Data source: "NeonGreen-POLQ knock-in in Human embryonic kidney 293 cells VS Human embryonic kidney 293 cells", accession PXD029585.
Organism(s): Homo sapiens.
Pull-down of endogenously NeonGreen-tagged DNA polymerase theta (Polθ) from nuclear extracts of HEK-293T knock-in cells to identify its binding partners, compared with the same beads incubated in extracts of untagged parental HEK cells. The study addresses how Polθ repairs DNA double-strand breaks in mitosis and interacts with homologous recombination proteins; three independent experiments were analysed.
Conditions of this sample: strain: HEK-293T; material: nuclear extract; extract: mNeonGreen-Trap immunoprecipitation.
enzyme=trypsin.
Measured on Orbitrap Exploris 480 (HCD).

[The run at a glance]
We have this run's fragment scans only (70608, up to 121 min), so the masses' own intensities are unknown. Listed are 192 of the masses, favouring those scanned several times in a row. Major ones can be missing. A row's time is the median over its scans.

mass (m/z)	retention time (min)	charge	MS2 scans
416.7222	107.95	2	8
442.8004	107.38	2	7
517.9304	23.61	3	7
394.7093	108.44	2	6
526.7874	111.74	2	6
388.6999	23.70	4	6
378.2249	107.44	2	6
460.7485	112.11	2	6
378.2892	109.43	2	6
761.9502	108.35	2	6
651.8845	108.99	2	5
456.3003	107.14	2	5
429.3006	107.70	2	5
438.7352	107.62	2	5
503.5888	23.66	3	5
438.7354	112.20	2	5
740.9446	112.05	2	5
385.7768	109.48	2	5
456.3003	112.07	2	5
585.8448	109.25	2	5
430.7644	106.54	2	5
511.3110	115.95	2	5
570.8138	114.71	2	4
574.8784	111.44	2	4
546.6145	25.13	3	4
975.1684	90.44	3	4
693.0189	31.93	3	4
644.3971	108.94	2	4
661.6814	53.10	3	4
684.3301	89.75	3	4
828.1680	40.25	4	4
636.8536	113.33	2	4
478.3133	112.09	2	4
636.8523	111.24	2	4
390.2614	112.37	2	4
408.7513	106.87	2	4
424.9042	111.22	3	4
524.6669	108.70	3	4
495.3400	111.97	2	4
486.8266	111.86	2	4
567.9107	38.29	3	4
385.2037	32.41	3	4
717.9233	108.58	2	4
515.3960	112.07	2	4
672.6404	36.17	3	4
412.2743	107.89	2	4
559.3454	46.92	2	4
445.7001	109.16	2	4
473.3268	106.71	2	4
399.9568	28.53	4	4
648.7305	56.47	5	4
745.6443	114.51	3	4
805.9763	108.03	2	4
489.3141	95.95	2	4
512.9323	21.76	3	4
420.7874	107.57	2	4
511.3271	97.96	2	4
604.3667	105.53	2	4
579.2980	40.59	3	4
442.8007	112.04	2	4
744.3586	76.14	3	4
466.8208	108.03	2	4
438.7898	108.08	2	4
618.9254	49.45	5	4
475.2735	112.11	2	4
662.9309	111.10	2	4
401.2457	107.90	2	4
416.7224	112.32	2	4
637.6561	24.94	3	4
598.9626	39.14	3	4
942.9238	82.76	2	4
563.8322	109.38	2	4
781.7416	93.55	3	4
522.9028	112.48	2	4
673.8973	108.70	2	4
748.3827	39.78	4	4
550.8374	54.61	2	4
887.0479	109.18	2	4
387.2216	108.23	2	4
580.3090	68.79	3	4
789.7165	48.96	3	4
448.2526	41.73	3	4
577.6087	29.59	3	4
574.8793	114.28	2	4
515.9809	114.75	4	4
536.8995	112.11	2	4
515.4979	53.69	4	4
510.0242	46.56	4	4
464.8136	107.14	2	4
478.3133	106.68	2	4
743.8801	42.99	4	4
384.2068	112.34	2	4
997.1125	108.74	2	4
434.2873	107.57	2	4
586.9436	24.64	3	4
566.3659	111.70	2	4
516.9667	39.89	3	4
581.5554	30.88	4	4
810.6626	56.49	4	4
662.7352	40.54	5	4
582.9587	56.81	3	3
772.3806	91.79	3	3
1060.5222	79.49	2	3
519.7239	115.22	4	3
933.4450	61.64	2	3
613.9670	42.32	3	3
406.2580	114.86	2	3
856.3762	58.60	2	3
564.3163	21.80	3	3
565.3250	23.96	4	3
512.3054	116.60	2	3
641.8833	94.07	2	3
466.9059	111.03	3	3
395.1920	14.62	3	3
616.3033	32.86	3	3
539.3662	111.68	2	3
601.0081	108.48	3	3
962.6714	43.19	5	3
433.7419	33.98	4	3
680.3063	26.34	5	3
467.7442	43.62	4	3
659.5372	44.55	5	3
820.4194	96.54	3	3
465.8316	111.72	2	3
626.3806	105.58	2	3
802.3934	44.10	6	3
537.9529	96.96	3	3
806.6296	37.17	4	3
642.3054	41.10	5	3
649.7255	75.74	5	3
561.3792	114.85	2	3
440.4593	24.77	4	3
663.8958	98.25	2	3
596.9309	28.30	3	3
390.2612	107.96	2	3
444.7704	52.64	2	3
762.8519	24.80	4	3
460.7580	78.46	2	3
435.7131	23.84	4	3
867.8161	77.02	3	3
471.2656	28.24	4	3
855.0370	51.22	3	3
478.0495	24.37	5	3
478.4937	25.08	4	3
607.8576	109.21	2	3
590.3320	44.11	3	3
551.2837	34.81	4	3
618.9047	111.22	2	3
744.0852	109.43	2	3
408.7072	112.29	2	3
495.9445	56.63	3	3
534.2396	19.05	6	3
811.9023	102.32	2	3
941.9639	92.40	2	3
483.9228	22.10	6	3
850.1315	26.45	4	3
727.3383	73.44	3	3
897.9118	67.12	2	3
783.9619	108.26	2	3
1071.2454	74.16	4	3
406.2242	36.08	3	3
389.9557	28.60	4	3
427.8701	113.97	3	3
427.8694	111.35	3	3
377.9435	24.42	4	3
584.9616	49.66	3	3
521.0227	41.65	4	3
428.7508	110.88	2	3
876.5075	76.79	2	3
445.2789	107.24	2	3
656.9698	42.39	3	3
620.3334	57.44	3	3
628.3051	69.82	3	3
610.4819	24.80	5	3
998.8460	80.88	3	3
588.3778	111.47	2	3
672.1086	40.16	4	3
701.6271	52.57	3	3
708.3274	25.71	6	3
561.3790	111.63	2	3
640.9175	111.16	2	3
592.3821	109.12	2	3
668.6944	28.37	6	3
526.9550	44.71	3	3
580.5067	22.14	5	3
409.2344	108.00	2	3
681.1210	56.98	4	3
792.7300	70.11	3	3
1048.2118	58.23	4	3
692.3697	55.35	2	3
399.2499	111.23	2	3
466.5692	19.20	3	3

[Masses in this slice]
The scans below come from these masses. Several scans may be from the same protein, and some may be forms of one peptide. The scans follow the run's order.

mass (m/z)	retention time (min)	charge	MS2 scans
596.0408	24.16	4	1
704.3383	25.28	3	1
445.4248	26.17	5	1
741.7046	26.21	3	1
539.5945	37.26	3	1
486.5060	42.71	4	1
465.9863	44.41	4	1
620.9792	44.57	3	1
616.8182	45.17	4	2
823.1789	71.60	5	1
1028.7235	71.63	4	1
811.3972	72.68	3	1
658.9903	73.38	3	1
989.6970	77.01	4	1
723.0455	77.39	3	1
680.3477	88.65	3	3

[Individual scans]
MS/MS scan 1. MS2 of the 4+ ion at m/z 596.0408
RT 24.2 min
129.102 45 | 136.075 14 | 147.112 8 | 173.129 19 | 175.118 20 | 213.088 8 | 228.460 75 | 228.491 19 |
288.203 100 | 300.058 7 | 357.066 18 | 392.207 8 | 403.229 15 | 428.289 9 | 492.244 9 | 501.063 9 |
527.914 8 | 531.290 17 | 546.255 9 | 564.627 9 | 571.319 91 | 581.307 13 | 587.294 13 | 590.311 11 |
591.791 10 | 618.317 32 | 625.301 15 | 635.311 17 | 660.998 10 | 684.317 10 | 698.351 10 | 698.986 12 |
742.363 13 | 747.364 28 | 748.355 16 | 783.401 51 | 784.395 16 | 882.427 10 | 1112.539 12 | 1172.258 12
Best candidate: TVRVDPDSQNHEKQESQDLR
Certainty: almost certain, 99%
Lower-ranked matches: none close
From: a variant or close relative of Nucleolar and spindle-associated protein 1 (NUSAP1, Q9BXS6)
Interpreted peaks: {"173.129": "a2", "175.118": "y1", "213.088": "internal-DP", "288.203": "y2", "392.207": "b7^2", "403.229": "y3", "531.290": "y4", "571.319": "b5", "591.791": "prec-NH3^4", "618.317": "y5", "625.301": "b11^2", "635.311": "y10^2", "747.364": "y6", "783.401": "b7", "882.427": "b15^2", "1112.539": "b10"}

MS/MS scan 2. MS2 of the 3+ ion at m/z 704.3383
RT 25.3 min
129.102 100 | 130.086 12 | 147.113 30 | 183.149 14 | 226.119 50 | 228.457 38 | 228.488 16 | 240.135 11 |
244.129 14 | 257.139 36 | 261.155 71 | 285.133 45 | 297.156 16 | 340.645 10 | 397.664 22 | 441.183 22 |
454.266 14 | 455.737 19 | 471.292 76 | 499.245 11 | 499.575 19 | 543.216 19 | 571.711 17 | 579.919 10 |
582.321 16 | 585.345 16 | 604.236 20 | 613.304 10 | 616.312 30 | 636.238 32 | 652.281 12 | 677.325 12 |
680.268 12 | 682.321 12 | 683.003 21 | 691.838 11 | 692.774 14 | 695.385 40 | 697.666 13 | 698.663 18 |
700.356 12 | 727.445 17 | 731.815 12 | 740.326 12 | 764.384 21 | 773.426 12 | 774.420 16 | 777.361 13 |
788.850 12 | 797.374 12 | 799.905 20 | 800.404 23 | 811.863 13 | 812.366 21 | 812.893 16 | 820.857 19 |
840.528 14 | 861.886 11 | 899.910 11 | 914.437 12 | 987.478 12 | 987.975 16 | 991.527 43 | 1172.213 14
Best candidate: HFEEHNSM(+15.99)NELKQPINK
Certainty: almost certain, 99%
Lower-ranked matches: none close
From: a variant or close relative of Nucleolar and spindle-associated protein 1 (NUSAP1, Q9BXS6)
Interpreted peaks: {"129.102": "y1-H2O", "130.086": "y1-NH3", "147.113": "y1", "226.119": "internal-QP", "244.129": "y2-NH3", "257.139": "a2", "261.155": "y2", "285.133": "b2", "340.645": "b5^2", "397.664": "b6^2", "441.183": "b7^2", "454.266": "y4-NH3", "471.292": "y4", "543.216": "b4", "571.711": "b9^2", "582.321": "y5-NH3", "636.238": "b10^2", "652.281": "a5", "680.268": "b5", "683.003": "prec-CH4SO^3", "692.774": "b11^2", "698.663": "prec-NH3^3", "727.445": "y6", "811.863": "b13-H2O^2", "812.366": "b13-H2O^2 13C", "820.857": "b13^2", "840.528": "y7", "987.478": "y16^2", "987.975": "y16^2 13C"}

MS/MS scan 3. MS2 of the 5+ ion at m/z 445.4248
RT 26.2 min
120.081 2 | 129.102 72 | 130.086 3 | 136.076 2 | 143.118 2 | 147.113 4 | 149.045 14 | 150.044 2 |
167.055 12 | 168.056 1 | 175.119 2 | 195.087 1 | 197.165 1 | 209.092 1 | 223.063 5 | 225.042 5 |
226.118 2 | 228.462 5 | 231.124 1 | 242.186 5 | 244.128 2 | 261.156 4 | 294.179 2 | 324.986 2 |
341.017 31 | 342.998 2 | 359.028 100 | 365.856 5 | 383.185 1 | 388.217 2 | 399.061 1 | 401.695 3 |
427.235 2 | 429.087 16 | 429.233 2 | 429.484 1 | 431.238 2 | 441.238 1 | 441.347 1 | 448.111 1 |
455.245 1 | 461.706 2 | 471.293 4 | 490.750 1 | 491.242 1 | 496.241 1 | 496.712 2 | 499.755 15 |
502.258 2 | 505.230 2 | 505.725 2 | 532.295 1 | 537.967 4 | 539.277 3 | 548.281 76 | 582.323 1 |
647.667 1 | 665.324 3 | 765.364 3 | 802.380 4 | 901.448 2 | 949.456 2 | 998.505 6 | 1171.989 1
Relative to scan 2, this peptide measures about 112.09 Da heavier. Shared peaks include scan 2's y1, y2 and y4.
Best candidate: KHFEEHNSMNELKQPINK
Certainty: highly likely, 90%
Lower-ranked matches: none close
From: a variant or close relative of Nucleolar and spindle-associated protein 1 (NUSAP1, Q9BXS6)
Interpreted peaks: {"120.081": "F immonium", "129.102": "y1-H2O", "130.086": "y1-NH3", "147.113": "y1", "244.128": "y2-NH3", "261.156": "y2", "461.706": "b7^2", "471.293": "y4", "496.712": "b8-NH3^2", "505.230": "b8^2", "582.323": "y5-NH3"}
Probable co-eluting peptide: LKPPVHYNGPSK (3+, m/z 446.25): b2 242.186, y4 388.217, y5 502.258, y6 665.324, y7 802.380, y8 901.448, y9 998.505

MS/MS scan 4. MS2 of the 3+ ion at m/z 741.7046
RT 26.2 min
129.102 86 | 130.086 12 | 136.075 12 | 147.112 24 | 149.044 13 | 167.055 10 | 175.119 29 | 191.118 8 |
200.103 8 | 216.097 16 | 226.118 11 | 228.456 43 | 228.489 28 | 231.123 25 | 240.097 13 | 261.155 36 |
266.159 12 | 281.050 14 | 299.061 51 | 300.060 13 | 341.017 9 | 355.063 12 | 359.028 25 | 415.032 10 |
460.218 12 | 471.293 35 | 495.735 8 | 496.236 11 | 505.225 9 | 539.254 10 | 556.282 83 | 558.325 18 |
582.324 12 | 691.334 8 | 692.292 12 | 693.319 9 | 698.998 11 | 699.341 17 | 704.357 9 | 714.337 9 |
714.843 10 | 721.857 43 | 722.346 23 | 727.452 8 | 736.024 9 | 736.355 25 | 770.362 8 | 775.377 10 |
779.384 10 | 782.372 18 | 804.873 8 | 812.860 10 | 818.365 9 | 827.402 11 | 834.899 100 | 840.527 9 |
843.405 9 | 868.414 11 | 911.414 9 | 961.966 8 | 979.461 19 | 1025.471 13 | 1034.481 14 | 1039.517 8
Same neutral mass as scan 3, in a different charge state and at about the same time. Recurring here: that scan's b8^2, y1, y2 and y4.
Best candidate: KHFEEHNSMNELKQPINK
Certainty: highly likely, 90%
Lower-ranked matches: none close
From: a variant or close relative of Nucleolar and spindle-associated protein 1 (NUSAP1, Q9BXS6)
Interpreted peaks: {"129.102": "y1-H2O", "130.086": "y1-NH3", "147.112": "y1", "261.155": "y2", "266.159": "b2", "471.293": "y4", "505.225": "b8^2", "582.324": "y5-NH3", "692.292": "b11^2", "727.452": "y6", "736.024": "prec-NH3^3", "840.527": "y7", "868.414": "b14-NH3^2", "979.461": "y16^2"}

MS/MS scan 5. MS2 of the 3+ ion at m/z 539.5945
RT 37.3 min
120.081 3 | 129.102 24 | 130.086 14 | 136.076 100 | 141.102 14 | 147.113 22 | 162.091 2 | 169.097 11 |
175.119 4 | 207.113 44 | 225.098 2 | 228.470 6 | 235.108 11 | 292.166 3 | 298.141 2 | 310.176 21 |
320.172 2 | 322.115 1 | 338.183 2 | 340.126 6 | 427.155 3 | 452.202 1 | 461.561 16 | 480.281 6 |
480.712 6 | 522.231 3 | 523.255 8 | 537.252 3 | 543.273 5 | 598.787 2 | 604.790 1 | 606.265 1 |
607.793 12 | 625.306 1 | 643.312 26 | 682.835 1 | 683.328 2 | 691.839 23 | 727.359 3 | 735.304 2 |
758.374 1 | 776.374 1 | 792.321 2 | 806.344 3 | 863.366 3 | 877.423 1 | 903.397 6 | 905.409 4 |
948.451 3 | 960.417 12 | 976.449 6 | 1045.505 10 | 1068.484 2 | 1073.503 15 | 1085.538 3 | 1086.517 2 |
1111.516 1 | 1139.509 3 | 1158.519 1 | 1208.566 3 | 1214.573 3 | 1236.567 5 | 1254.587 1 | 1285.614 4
Best candidate: YAPAEGNRYDGIYK
Certainty: almost certain, 99%
Lower-ranked matches: none close
From: E3 ubiquitin-protein ligase UHRF1 (UHRF1, Q96T88)
Interpreted peaks: {"129.102": "y1-H2O", "130.086": "y1-NH3", "136.076": "Y immonium", "141.102": "internal-AP-CO", "147.113": "y1", "169.097": "internal-AP", "207.113": "a2", "235.108": "b2", "292.166": "y2-H2O", "298.141": "internal-PAE", "310.176": "y2", "320.172": "internal-RY", "461.561": "y12^3", "480.281": "y4", "543.273": "y9^2", "598.787": "y10-H2O^2", "607.793": "y10^2", "625.306": "internal-PAEGNR", "643.312": "y11^2", "682.835": "y12-H2O^2", "683.328": "y12-NH3^2", "691.839": "y12^2", "727.359": "y13^2", "758.374": "y6", "1085.538": "y9", "1214.573": "y10", "1285.614": "y11"}

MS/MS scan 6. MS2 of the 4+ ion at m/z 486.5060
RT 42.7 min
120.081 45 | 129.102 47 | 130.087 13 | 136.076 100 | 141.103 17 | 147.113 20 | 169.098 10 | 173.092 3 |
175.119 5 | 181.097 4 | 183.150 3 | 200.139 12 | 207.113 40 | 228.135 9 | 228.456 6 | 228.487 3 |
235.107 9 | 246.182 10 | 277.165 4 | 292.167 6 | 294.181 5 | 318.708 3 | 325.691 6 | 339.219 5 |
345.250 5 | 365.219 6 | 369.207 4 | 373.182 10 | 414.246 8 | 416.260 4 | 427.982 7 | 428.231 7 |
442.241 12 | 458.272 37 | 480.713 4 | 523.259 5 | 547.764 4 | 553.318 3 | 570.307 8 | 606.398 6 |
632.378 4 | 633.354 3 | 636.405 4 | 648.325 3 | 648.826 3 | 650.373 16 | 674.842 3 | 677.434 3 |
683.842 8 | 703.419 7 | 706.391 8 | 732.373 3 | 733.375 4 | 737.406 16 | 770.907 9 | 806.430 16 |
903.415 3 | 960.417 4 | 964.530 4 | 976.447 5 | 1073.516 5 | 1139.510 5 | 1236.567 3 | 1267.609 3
Relative to scan 5, this peptide measures about 326.23 Da heavier. Recurring here: scan 5's b2 and y1. Shifted by that mass, divided by the ion's charge: that scan's y2 to 636.405 (y5 here), y9^2 to 706.391 (y12^2 here), y10^2 to 770.907 (y13^2 here), y11^2 to 806.430 (y14^2 here), y12^3 to 570.307 (y15^3 here).
Best candidate: YAPAEGNRYDGIYKVVK
Certainty: almost certain, 99%
Lower-ranked matches: none close
From: E3 ubiquitin-protein ligase UHRF1 (UHRF1, Q96T88)
Interpreted peaks: {"129.102": "y1-H2O", "130.087": "y1-NH3", "136.076": "Y immonium", "147.113": "y1", "207.113": "a2", "235.107": "b2", "246.182": "y2", "318.708": "y5^2", "345.250": "y3", "427.982": "y15^4", "428.231": "y15^4 13C", "570.307": "y15^3", "636.405": "y5", "706.391": "y12^2", "770.907": "y13^2", "806.430": "y14^2"}

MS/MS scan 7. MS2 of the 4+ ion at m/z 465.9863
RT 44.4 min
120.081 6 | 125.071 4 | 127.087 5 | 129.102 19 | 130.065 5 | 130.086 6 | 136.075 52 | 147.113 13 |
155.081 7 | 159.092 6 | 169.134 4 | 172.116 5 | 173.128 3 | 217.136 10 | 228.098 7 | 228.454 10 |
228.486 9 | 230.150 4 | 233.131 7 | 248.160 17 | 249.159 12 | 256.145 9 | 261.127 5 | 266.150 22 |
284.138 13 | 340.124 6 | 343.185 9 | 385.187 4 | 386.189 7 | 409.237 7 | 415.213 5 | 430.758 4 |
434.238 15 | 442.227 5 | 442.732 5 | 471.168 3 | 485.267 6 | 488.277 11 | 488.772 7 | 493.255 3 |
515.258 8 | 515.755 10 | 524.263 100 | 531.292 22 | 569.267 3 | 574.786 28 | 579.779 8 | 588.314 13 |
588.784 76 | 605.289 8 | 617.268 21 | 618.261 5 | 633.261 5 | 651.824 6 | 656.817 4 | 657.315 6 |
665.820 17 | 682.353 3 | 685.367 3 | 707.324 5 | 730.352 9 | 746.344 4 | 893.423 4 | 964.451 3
Best candidate: YLLRRDDDEPGPWTK
Certainty: almost certain, 99%
Lower-ranked matches: none close
From: E3 ubiquitin-protein ligase UHRF1 (UHRF1, Q96T88)
Interpreted peaks: {"127.087": "internal-PG-CO", "129.102": "y1-H2O", "130.086": "y1-NH3", "136.075": "Y immonium", "147.113": "y1", "155.081": "internal-PG", "159.092": "W immonium", "230.150": "y2-H2O", "248.160": "y2", "249.159": "a2", "256.145": "internal-PW-CO", "266.150": "y4^2", "284.138": "internal-PW", "343.185": "y6^2", "385.187": "internal-PWT", "409.237": "b6^2", "434.238": "y3", "515.258": "b8-H2O^2", "515.755": "b8-NH3^2", "524.263": "b8^2", "531.292": "y4", "579.779": "b9-H2O^2", "588.314": "y5", "588.784": "b9^2", "656.817": "b11-H2O^2", "657.315": "b11-NH3^2", "665.820": "b11^2", "685.367": "y6"}
Probable co-eluting peptide: M(+15.99)LSSAYISDHMK (3+, m/z 466.88): b2 261.127, y3 415.213, y5 617.268, y6 730.352, y7 893.423, y8 964.451

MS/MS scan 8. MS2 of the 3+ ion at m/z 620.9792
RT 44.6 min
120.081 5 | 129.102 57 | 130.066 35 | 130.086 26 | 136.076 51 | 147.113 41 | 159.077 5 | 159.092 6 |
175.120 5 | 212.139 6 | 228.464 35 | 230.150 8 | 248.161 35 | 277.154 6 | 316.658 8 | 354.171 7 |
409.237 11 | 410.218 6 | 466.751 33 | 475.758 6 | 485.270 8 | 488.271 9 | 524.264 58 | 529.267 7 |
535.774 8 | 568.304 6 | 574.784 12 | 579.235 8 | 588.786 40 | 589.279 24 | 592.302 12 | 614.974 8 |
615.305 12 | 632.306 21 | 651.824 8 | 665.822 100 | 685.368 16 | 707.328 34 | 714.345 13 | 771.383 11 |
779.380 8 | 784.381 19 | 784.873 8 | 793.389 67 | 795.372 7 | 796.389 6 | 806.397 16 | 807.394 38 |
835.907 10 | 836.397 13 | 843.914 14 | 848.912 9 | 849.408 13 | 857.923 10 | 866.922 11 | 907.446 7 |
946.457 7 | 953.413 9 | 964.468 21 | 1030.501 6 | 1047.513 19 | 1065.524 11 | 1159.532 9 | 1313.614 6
The same neutral mass as scan 7, at another charge and at about the same time. The peaks in common include that scan's b6^2, b8^2, b9^2, b11^2, y1, y2 and y6.
Best candidate: YLLRRDDDEPGPWTK
Certainty: almost certain, 99%
Lower-ranked matches: none close
From: E3 ubiquitin-protein ligase UHRF1 (UHRF1, Q96T88)
Interpreted peaks: {"129.102": "y1-H2O", "130.086": "y1-NH3", "136.076": "Y immonium", "147.113": "y1", "159.092": "W immonium", "230.150": "y2-H2O", "248.161": "y2", "277.154": "b2", "409.237": "b6^2", "466.751": "b7^2", "524.264": "b8^2", "588.786": "b9^2", "614.974": "prec-H2O^3", "615.305": "prec-NH3^3", "665.822": "b11^2", "685.368": "y6", "714.345": "b12^2", "784.381": "y13-NH3^2", "796.389": "y7-H2O", "807.394": "b13^2", "848.912": "b14-H2O^2", "849.408": "b14-NH3^2", "857.923": "b14^2", "1030.501": "b8-NH3", "1047.513": "b8", "1159.532": "b9-NH3", "1313.614": "b11-NH3"}
Probable co-eluting peptide: KGADIM(+15.99)YTGTVDCWRK (3+, m/z 620.63): b5 485.270, y4 592.302, b6 632.306, y5 707.328, b7 795.372, y6 806.397, y7 907.446, y8 964.468

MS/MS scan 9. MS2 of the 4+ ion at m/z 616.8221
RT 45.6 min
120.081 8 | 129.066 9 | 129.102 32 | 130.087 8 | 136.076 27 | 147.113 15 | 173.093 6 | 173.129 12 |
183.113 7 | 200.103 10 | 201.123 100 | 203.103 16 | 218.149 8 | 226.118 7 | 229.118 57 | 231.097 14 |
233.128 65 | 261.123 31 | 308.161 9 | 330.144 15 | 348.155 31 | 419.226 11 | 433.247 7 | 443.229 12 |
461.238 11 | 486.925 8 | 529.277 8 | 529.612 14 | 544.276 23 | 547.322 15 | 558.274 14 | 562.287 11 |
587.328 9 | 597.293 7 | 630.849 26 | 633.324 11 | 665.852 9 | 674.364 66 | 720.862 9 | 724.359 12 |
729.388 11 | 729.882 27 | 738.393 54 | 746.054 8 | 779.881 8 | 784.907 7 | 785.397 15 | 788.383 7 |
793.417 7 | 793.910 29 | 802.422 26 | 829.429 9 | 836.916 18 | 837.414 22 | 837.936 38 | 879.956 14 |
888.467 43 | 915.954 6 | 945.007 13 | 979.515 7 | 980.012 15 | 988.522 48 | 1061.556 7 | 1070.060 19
Best candidate: VEPYSLTAQQSSLIREDKSNAK
Certainty: almost certain, 99%
Lower-ranked matches: none close
From: E3 ubiquitin-protein ligase UHRF1 (UHRF1, Q96T88)
Interpreted peaks: {"129.102": "y1-H2O", "130.087": "y1-NH3", "136.076": "Y immonium", "147.113": "y1", "173.093": "internal-TA", "183.113": "y5^3", "200.103": "internal-AQ", "201.123": "a2", "218.149": "y2", "229.118": "b2", "233.128": "internal-PY-CO", "261.123": "internal-PY", "308.161": "b3-H2O", "330.144": "internal-PYS-H2O", "348.155": "internal-PYS", "419.226": "y4", "461.238": "internal-PYSL", "547.322": "y5", "562.287": "internal-PYSLT", "587.328": "y10^2", "630.849": "y11^2", "633.324": "internal-PYSLTA", "665.852": "y12-NH3^2", "674.364": "y12^2", "729.388": "y13-H2O^2", "729.882": "y13-NH3^2", "738.393": "y13^2", "746.054": "y20^3", "793.417": "y14-H2O^2", "793.910": "y14-NH3^2", "802.422": "y14^2", "829.429": "y15-NH3^2", "837.936": "y15^2", "879.956": "y16-NH3^2", "888.467": "y16^2", "945.007": "y17^2", "979.515": "y18-H2O^2", "980.012": "y18-NH3^2", "988.522": "y18^2", "1061.556": "y19-NH3^2", "1070.060": "y19^2"}

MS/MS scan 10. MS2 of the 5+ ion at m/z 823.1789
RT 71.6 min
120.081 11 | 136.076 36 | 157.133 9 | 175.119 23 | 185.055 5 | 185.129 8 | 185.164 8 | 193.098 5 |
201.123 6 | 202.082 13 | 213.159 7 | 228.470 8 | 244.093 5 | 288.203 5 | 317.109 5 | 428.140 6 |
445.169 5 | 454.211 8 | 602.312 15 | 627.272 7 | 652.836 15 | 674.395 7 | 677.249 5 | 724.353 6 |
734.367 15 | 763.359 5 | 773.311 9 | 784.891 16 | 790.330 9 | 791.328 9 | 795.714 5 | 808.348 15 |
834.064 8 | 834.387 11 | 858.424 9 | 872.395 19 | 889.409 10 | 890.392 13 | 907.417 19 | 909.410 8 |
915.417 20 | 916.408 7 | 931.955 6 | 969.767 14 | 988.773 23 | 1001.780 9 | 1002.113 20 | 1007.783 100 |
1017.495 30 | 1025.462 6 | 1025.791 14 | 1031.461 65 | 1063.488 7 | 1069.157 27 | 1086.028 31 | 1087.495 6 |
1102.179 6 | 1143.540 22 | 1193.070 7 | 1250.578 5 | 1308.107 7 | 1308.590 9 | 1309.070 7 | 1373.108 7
Best candidate: SNDGAYSLVLAGGYEDDVDHGNFFTYTGSGGRDLSGNKR
Certainty: almost certain, 99%
Lower-ranked matches: none close
From: E3 ubiquitin-protein ligase UHRF1 (UHRF1, Q96T88)
Interpreted peaks: {"120.081": "F immonium", "136.076": "Y immonium", "157.133": "internal-LA-CO", "175.119": "y1", "185.055": "b2-NH3", "185.129": "internal-LA", "185.164": "internal-LV-CO", "201.123": "internal-SL", "202.082": "b2", "213.159": "internal-LV", "244.093": "internal-DGA", "317.109": "b3", "428.140": "b5-NH3", "445.169": "b5", "602.312": "y12^2", "652.836": "y13^2", "674.395": "y6", "677.249": "b7-H2O", "724.353": "y20^3", "734.367": "y14^2", "784.891": "y15^2", "790.330": "b8-H2O", "791.328": "b8-NH3", "795.714": "y22^3", "808.348": "b8", "834.064": "y23^3", "858.424": "y16^2", "872.395": "y24^3", "889.409": "b9-H2O", "890.392": "b9-NH3", "907.417": "b9", "915.417": "y25^3", "931.955": "y17^2", "969.767": "y26^3", "988.773": "y27^3", "1007.783": "y28^3", "1017.495": "y19^2", "1031.461": "y29^3", "1069.157": "y30^3", "1086.028": "y20^2", "1102.179": "y31^3", "1143.540": "y21^2", "1193.070": "y22^2", "1250.578": "y23^2", "1308.107": "y24^2"}

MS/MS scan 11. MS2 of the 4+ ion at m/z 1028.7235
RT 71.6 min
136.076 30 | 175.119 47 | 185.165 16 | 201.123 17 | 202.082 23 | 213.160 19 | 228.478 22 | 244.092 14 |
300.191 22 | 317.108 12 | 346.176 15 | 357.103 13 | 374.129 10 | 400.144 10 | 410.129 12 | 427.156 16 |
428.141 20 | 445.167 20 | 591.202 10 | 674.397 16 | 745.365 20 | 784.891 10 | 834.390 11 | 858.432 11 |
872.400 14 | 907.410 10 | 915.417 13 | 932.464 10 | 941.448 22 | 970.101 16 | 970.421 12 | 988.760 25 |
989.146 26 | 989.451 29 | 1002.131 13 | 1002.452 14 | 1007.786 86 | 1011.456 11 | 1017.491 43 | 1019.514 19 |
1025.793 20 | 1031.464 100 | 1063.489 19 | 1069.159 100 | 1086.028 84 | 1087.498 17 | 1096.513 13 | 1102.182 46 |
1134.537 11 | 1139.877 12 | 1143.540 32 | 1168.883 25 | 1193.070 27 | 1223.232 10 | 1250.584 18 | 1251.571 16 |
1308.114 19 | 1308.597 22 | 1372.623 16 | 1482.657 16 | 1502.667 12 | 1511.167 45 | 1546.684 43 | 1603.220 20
The same neutral mass as scan 10, in a different charge state and at about the same time. Shared peaks include that scan's y24^2, y24^3, y25^3, y27^3, y28^3, y29^3, y30^3 and y31^3.
Best candidate: SNDGAYSLVLAGGYEDDVDHGNFFTYTGSGGRDLSGNKR
Certainty: almost certain, 99%
Lower-ranked matches: none close
From: E3 ubiquitin-protein ligase UHRF1 (UHRF1, Q96T88)
Interpreted peaks: {"136.076": "Y immonium", "175.119": "y1", "185.165": "internal-LV-CO", "201.123": "internal-SL", "202.082": "b2", "213.160": "internal-LV", "244.092": "internal-DGA", "300.191": "internal-SLV", "317.108": "b3", "357.103": "b4-NH3", "374.129": "b4", "427.156": "b5-H2O", "428.141": "b5-NH3", "445.167": "b5", "591.202": "b6-NH3", "674.397": "y6", "784.891": "y15^2", "858.432": "y16^2", "872.400": "y24^3", "907.410": "b9", "915.417": "y25^3", "988.760": "y27^3", "1007.786": "y28^3", "1017.491": "y19^2", "1031.464": "y29^3", "1069.159": "y30^3", "1086.028": "y20^2", "1102.182": "y31^3", "1134.537": "y21-H2O^2", "1139.877": "y32^3", "1143.540": "y21^2", "1168.883": "y33^3", "1193.070": "y22^2", "1223.232": "y34^3", "1250.584": "y23^2", "1308.114": "y24^2", "1372.623": "y25^2", "1482.657": "y27^2", "1502.667": "y28-NH3^2", "1511.167": "y28^2", "1546.684": "y29^2", "1603.220": "y30^2"}

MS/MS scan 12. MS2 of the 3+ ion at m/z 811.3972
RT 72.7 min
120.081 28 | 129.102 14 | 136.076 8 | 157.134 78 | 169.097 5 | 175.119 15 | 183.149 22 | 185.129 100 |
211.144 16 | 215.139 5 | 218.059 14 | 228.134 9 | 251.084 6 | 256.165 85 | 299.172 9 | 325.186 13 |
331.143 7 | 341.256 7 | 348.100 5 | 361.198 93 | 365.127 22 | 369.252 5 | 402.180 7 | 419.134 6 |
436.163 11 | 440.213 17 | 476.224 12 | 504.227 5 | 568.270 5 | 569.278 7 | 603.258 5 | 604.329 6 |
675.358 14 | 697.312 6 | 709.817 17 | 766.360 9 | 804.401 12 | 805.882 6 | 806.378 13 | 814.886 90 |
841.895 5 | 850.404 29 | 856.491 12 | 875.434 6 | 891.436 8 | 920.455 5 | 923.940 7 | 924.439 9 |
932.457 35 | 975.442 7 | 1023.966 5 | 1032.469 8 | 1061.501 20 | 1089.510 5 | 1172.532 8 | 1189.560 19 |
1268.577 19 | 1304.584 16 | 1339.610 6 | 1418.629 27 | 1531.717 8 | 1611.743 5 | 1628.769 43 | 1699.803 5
Best candidate: ALALNCFAPINDQEGAEAKDWR
Certainty: almost certain, 99%
Lower-ranked matches: none close
From: E3 ubiquitin-protein ligase UHRF1 (UHRF1, Q96T88)
Interpreted peaks: {"120.081": "F immonium", "157.134": "a2", "169.097": "internal-AP", "175.119": "y1", "183.149": "internal-PI-CO", "185.129": "b2", "211.144": "internal-PI", "218.059": "internal-NC", "228.134": "internal-LN", "251.084": "internal-CF", "256.165": "b3", "299.172": "internal-ALN", "325.186": "internal-PIN", "331.143": "internal-LNC", "341.256": "a4", "361.198": "y2", "365.127": "internal-NCF", "369.252": "b4", "402.180": "internal-ALNC", "436.163": "internal-NCFA", "440.213": "internal-PIND", "476.224": "y3", "568.270": "internal-PINDQ", "569.278": "b6-NH3", "675.358": "y5", "697.312": "internal-PINDQE", "709.817": "y12^2", "766.360": "y13^2", "804.401": "b8", "805.882": "y14-H2O^2", "806.378": "y14-NH3^2", "814.886": "y14^2", "841.895": "y15-NH3^2", "850.404": "y15^2", "875.434": "y7", "923.940": "y16^2", "924.439": "y16^2 13C", "932.457": "y8", "975.442": "y17^2", "1032.469": "y18^2", "1061.501": "y9", "1172.532": "y10-NH3", "1189.560": "y10", "1304.584": "y11", "1418.629": "y12", "1531.717": "y13", "1611.743": "b16-NH3", "1628.769": "b16", "1699.803": "y15"}

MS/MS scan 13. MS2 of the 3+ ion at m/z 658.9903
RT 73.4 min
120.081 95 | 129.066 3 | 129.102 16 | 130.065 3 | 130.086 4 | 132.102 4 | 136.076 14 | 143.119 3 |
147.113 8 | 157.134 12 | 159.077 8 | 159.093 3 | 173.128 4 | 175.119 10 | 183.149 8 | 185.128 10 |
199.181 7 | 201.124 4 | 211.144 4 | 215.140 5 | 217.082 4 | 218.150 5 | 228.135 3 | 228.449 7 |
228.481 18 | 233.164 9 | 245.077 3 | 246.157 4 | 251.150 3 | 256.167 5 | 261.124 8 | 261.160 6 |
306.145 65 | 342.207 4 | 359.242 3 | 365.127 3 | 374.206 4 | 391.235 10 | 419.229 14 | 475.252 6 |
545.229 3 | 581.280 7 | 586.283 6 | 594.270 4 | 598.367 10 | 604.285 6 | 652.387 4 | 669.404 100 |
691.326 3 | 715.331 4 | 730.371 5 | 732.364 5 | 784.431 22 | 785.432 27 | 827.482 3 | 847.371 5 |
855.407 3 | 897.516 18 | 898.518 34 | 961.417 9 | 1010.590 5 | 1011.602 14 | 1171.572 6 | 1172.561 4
Against scan 12, the neutral mass is about 457.22 Da lighter. Recurring here: scan 12's b2 and b3. Moved by the same mass, divided by the ion's charge: scan 12's y9 to 604.285 (y6 here), y11 to 847.371 (y8 here), y12 to 961.417 (y9 here), y14^2 to 586.283 (y11^2 here).
Best candidate: ALALNCFAPINDQEGAEAK
Certainty: almost certain, 99%
Lower-ranked matches: none close
From: E3 ubiquitin-protein ligase UHRF1 (UHRF1, Q96T88)
Interpreted peaks: {"120.081": "F immonium", "129.102": "y1-H2O", "130.086": "y1-NH3", "147.113": "y1", "157.134": "a2", "185.128": "b2", "201.124": "y2-NH3", "218.150": "y2", "256.167": "b3", "365.127": "internal-NCF", "475.252": "y5", "586.283": "y11^2", "604.285": "y6", "715.331": "y7-NH3", "732.364": "y7", "847.371": "y8", "961.417": "y9", "1171.572": "y11"}

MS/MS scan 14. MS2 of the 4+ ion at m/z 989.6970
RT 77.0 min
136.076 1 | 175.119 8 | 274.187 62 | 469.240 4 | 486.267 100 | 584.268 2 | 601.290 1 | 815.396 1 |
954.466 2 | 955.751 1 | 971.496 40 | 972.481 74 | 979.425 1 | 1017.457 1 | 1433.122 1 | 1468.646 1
Against scan 11, the neutral mass is about 156.11 Da lighter. Shifted by that mass, divided by the ion's charge: scan 11's y28^2 to 1433.122 (y27^2 here), y28^3 to 955.751 (y27^3 here), y29^2 to 1468.646 (y28^2 here), y29^3 to 979.425 (y28^3 here).
Best candidate: SNDGAYSLVLAGGYEDDVDHGNFFTYTGSGGRDLSGNK
Certainty: about even, 60%
Lower-ranked matches: none close
From: E3 ubiquitin-protein ligase UHRF1 (UHRF1, Q96T88), if the peptide is right
Interpreted peaks: {"136.076": "Y immonium", "955.751": "y27^3", "972.481": "y10-H2O", "979.425": "y28^3", "1433.122": "y27^2", "1468.646": "y28^2"}

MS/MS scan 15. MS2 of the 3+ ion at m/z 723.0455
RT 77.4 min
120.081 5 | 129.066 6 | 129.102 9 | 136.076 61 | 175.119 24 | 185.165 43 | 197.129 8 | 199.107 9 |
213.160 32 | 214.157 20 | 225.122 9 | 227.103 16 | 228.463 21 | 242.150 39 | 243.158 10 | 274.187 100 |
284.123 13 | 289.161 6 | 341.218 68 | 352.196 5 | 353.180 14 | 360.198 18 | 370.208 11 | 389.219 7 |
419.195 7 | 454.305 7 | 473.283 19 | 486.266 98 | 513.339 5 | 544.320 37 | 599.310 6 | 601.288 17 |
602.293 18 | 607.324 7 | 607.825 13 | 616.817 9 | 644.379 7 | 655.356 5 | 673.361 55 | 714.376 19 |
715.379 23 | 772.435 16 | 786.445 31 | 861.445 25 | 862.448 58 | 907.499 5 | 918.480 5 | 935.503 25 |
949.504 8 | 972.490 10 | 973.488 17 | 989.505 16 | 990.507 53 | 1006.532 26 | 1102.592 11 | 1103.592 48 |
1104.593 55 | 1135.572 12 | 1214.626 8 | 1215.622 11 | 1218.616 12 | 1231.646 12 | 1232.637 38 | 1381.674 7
Best candidate: KLGLTMQYPEGYLEALANR
Certainty: almost certain, 99%
Lower-ranked matches: none close
From: E3 ubiquitin-protein ligase UHRF1 (UHRF1, Q96T88)
Interpreted peaks: {"136.076": "Y immonium", "175.119": "y1", "284.123": "internal-PEG", "289.161": "y2", "360.198": "y3", "370.208": "internal-ALAN", "473.283": "y4", "513.339": "b5", "544.320": "y5", "616.817": "y11^2", "644.379": "b6", "655.356": "y6-H2O", "673.361": "y6", "772.435": "b7", "786.445": "y7", "918.480": "b8-NH3", "935.503": "b8", "949.504": "y8", "989.505": "y9-NH3", "1006.532": "y9", "1135.572": "y10", "1218.616": "b11", "1381.674": "b12"}

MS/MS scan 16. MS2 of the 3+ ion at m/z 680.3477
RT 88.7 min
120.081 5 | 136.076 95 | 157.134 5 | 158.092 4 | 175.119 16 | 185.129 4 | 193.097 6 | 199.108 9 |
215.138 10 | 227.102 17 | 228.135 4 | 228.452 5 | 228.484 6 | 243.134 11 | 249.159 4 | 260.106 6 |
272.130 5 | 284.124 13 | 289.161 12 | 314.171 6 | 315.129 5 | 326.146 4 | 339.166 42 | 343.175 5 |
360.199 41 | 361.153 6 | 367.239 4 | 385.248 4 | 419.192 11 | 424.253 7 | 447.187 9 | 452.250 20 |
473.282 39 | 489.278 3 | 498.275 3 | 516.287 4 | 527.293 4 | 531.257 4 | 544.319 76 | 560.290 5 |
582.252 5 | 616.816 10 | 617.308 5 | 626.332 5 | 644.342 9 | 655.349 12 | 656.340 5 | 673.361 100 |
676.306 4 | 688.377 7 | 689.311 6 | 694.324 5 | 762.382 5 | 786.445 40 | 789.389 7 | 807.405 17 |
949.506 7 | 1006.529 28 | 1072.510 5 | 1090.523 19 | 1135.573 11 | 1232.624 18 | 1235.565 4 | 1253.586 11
Relative to scan 15, the neutral mass is about 128.09 Da lighter. The peaks in common include that scan's y4, y5, y6, y7, y8, y9, y10 and y11^2. Moved by the same mass: scan 15's b5 to 385.248 (b4 here), b6 to 516.287 (b5 here), b7 to 644.342 (b6 here), b8 to 807.405 (b7 here), b11 to 1090.523 (b10 here).
Best candidate: LGLTMQYPEGYLEALANR
Certainty: almost certain, 99%
Lower-ranked matches: none close
From: E3 ubiquitin-protein ligase UHRF1 (UHRF1, Q96T88)
Interpreted peaks: {"136.076": "Y immonium", "157.134": "internal-AL-CO", "158.092": "y1-NH3", "175.119": "y1", "185.129": "internal-AL", "199.108": "internal-PE-CO", "215.138": "internal-LT", "227.102": "internal-PE", "243.134": "internal-LE", "260.106": "internal-MQ", "284.124": "internal-PEG", "289.161": "y2", "314.171": "internal-LEA", "343.175": "y3-NH3", "360.199": "y3", "361.153": "internal-TMQ", "385.248": "b4", "447.187": "internal-YPEG", "473.282": "y4", "498.275": "b5-H2O", "516.287": "b5", "527.293": "y5-NH3", "544.319": "y5", "616.816": "y11^2", "626.332": "b6-H2O", "644.342": "b6", "655.349": "y6-H2O", "656.340": "y6-NH3", "673.361": "y6", "689.311": "internal-PEGYLE", "762.382": "y13^2", "786.445": "y7", "789.389": "b7-H2O", "807.405": "b7", "949.506": "y8", "1006.529": "y9", "1072.510": "b10-H2O", "1090.523": "b10", "1135.573": "y10", "1232.624": "y11", "1235.565": "b11-H2O", "1253.586": "b11"}

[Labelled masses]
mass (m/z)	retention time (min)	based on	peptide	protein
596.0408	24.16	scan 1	TVRVDPDSQNHEKQESQDLR	a variant or close relative of NUSAP1
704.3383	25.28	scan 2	HFEEHNSM(+15.99)NELKQPINK	a variant or close relative of NUSAP1
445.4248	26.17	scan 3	KHFEEHNSMNELKQPINK	a variant or close relative of NUSAP1
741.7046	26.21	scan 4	KHFEEHNSMNELKQPINK	a variant or close relative of NUSAP1
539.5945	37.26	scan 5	YAPAEGNRYDGIYK	UHRF1
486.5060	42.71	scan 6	YAPAEGNRYDGIYKVVK	UHRF1
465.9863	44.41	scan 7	YLLRRDDDEPGPWTK	UHRF1
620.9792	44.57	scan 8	YLLRRDDDEPGPWTK	UHRF1
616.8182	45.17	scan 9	VEPYSLTAQQSSLIREDKSNAK	UHRF1
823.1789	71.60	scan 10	SNDGAYSLVLAGGYEDDVDHGNFFTYTGSGGRDLSGNKR	UHRF1
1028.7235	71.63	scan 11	SNDGAYSLVLAGGYEDDVDHGNFFTYTGSGGRDLSGNKR	UHRF1
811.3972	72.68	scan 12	ALALNCFAPINDQEGAEAKDWR	UHRF1
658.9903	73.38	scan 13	ALALNCFAPINDQEGAEAK	UHRF1
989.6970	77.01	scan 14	SNDGAYSLVLAGGYEDDVDHGNFFTYTGSGGRDLSGNK (uncertain)	UHRF1, if the peptide is right
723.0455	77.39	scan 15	KLGLTMQYPEGYLEALANR	UHRF1
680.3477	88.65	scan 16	LGLTMQYPEGYLEALANR	UHRF1

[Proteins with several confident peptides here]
- Scans 1, 2, 3 and 4: 3 peptides of Nucleolar and spindle-associated protein 1 (NUSAP1, Q9BXS6) or of its close relatives.
- Scans 5, 6, 7, 8, 9, 10, 11, 12, 13, 15 and 16: 9 peptides of E3 ubiquitin-protein ligase UHRF1 (UHRF1, Q96T88). These scans cover residues 453-491, 507-528, 547-563, 578-592, 600-618 and 671-692 of its 793 residues. Scan 14 may belong here too.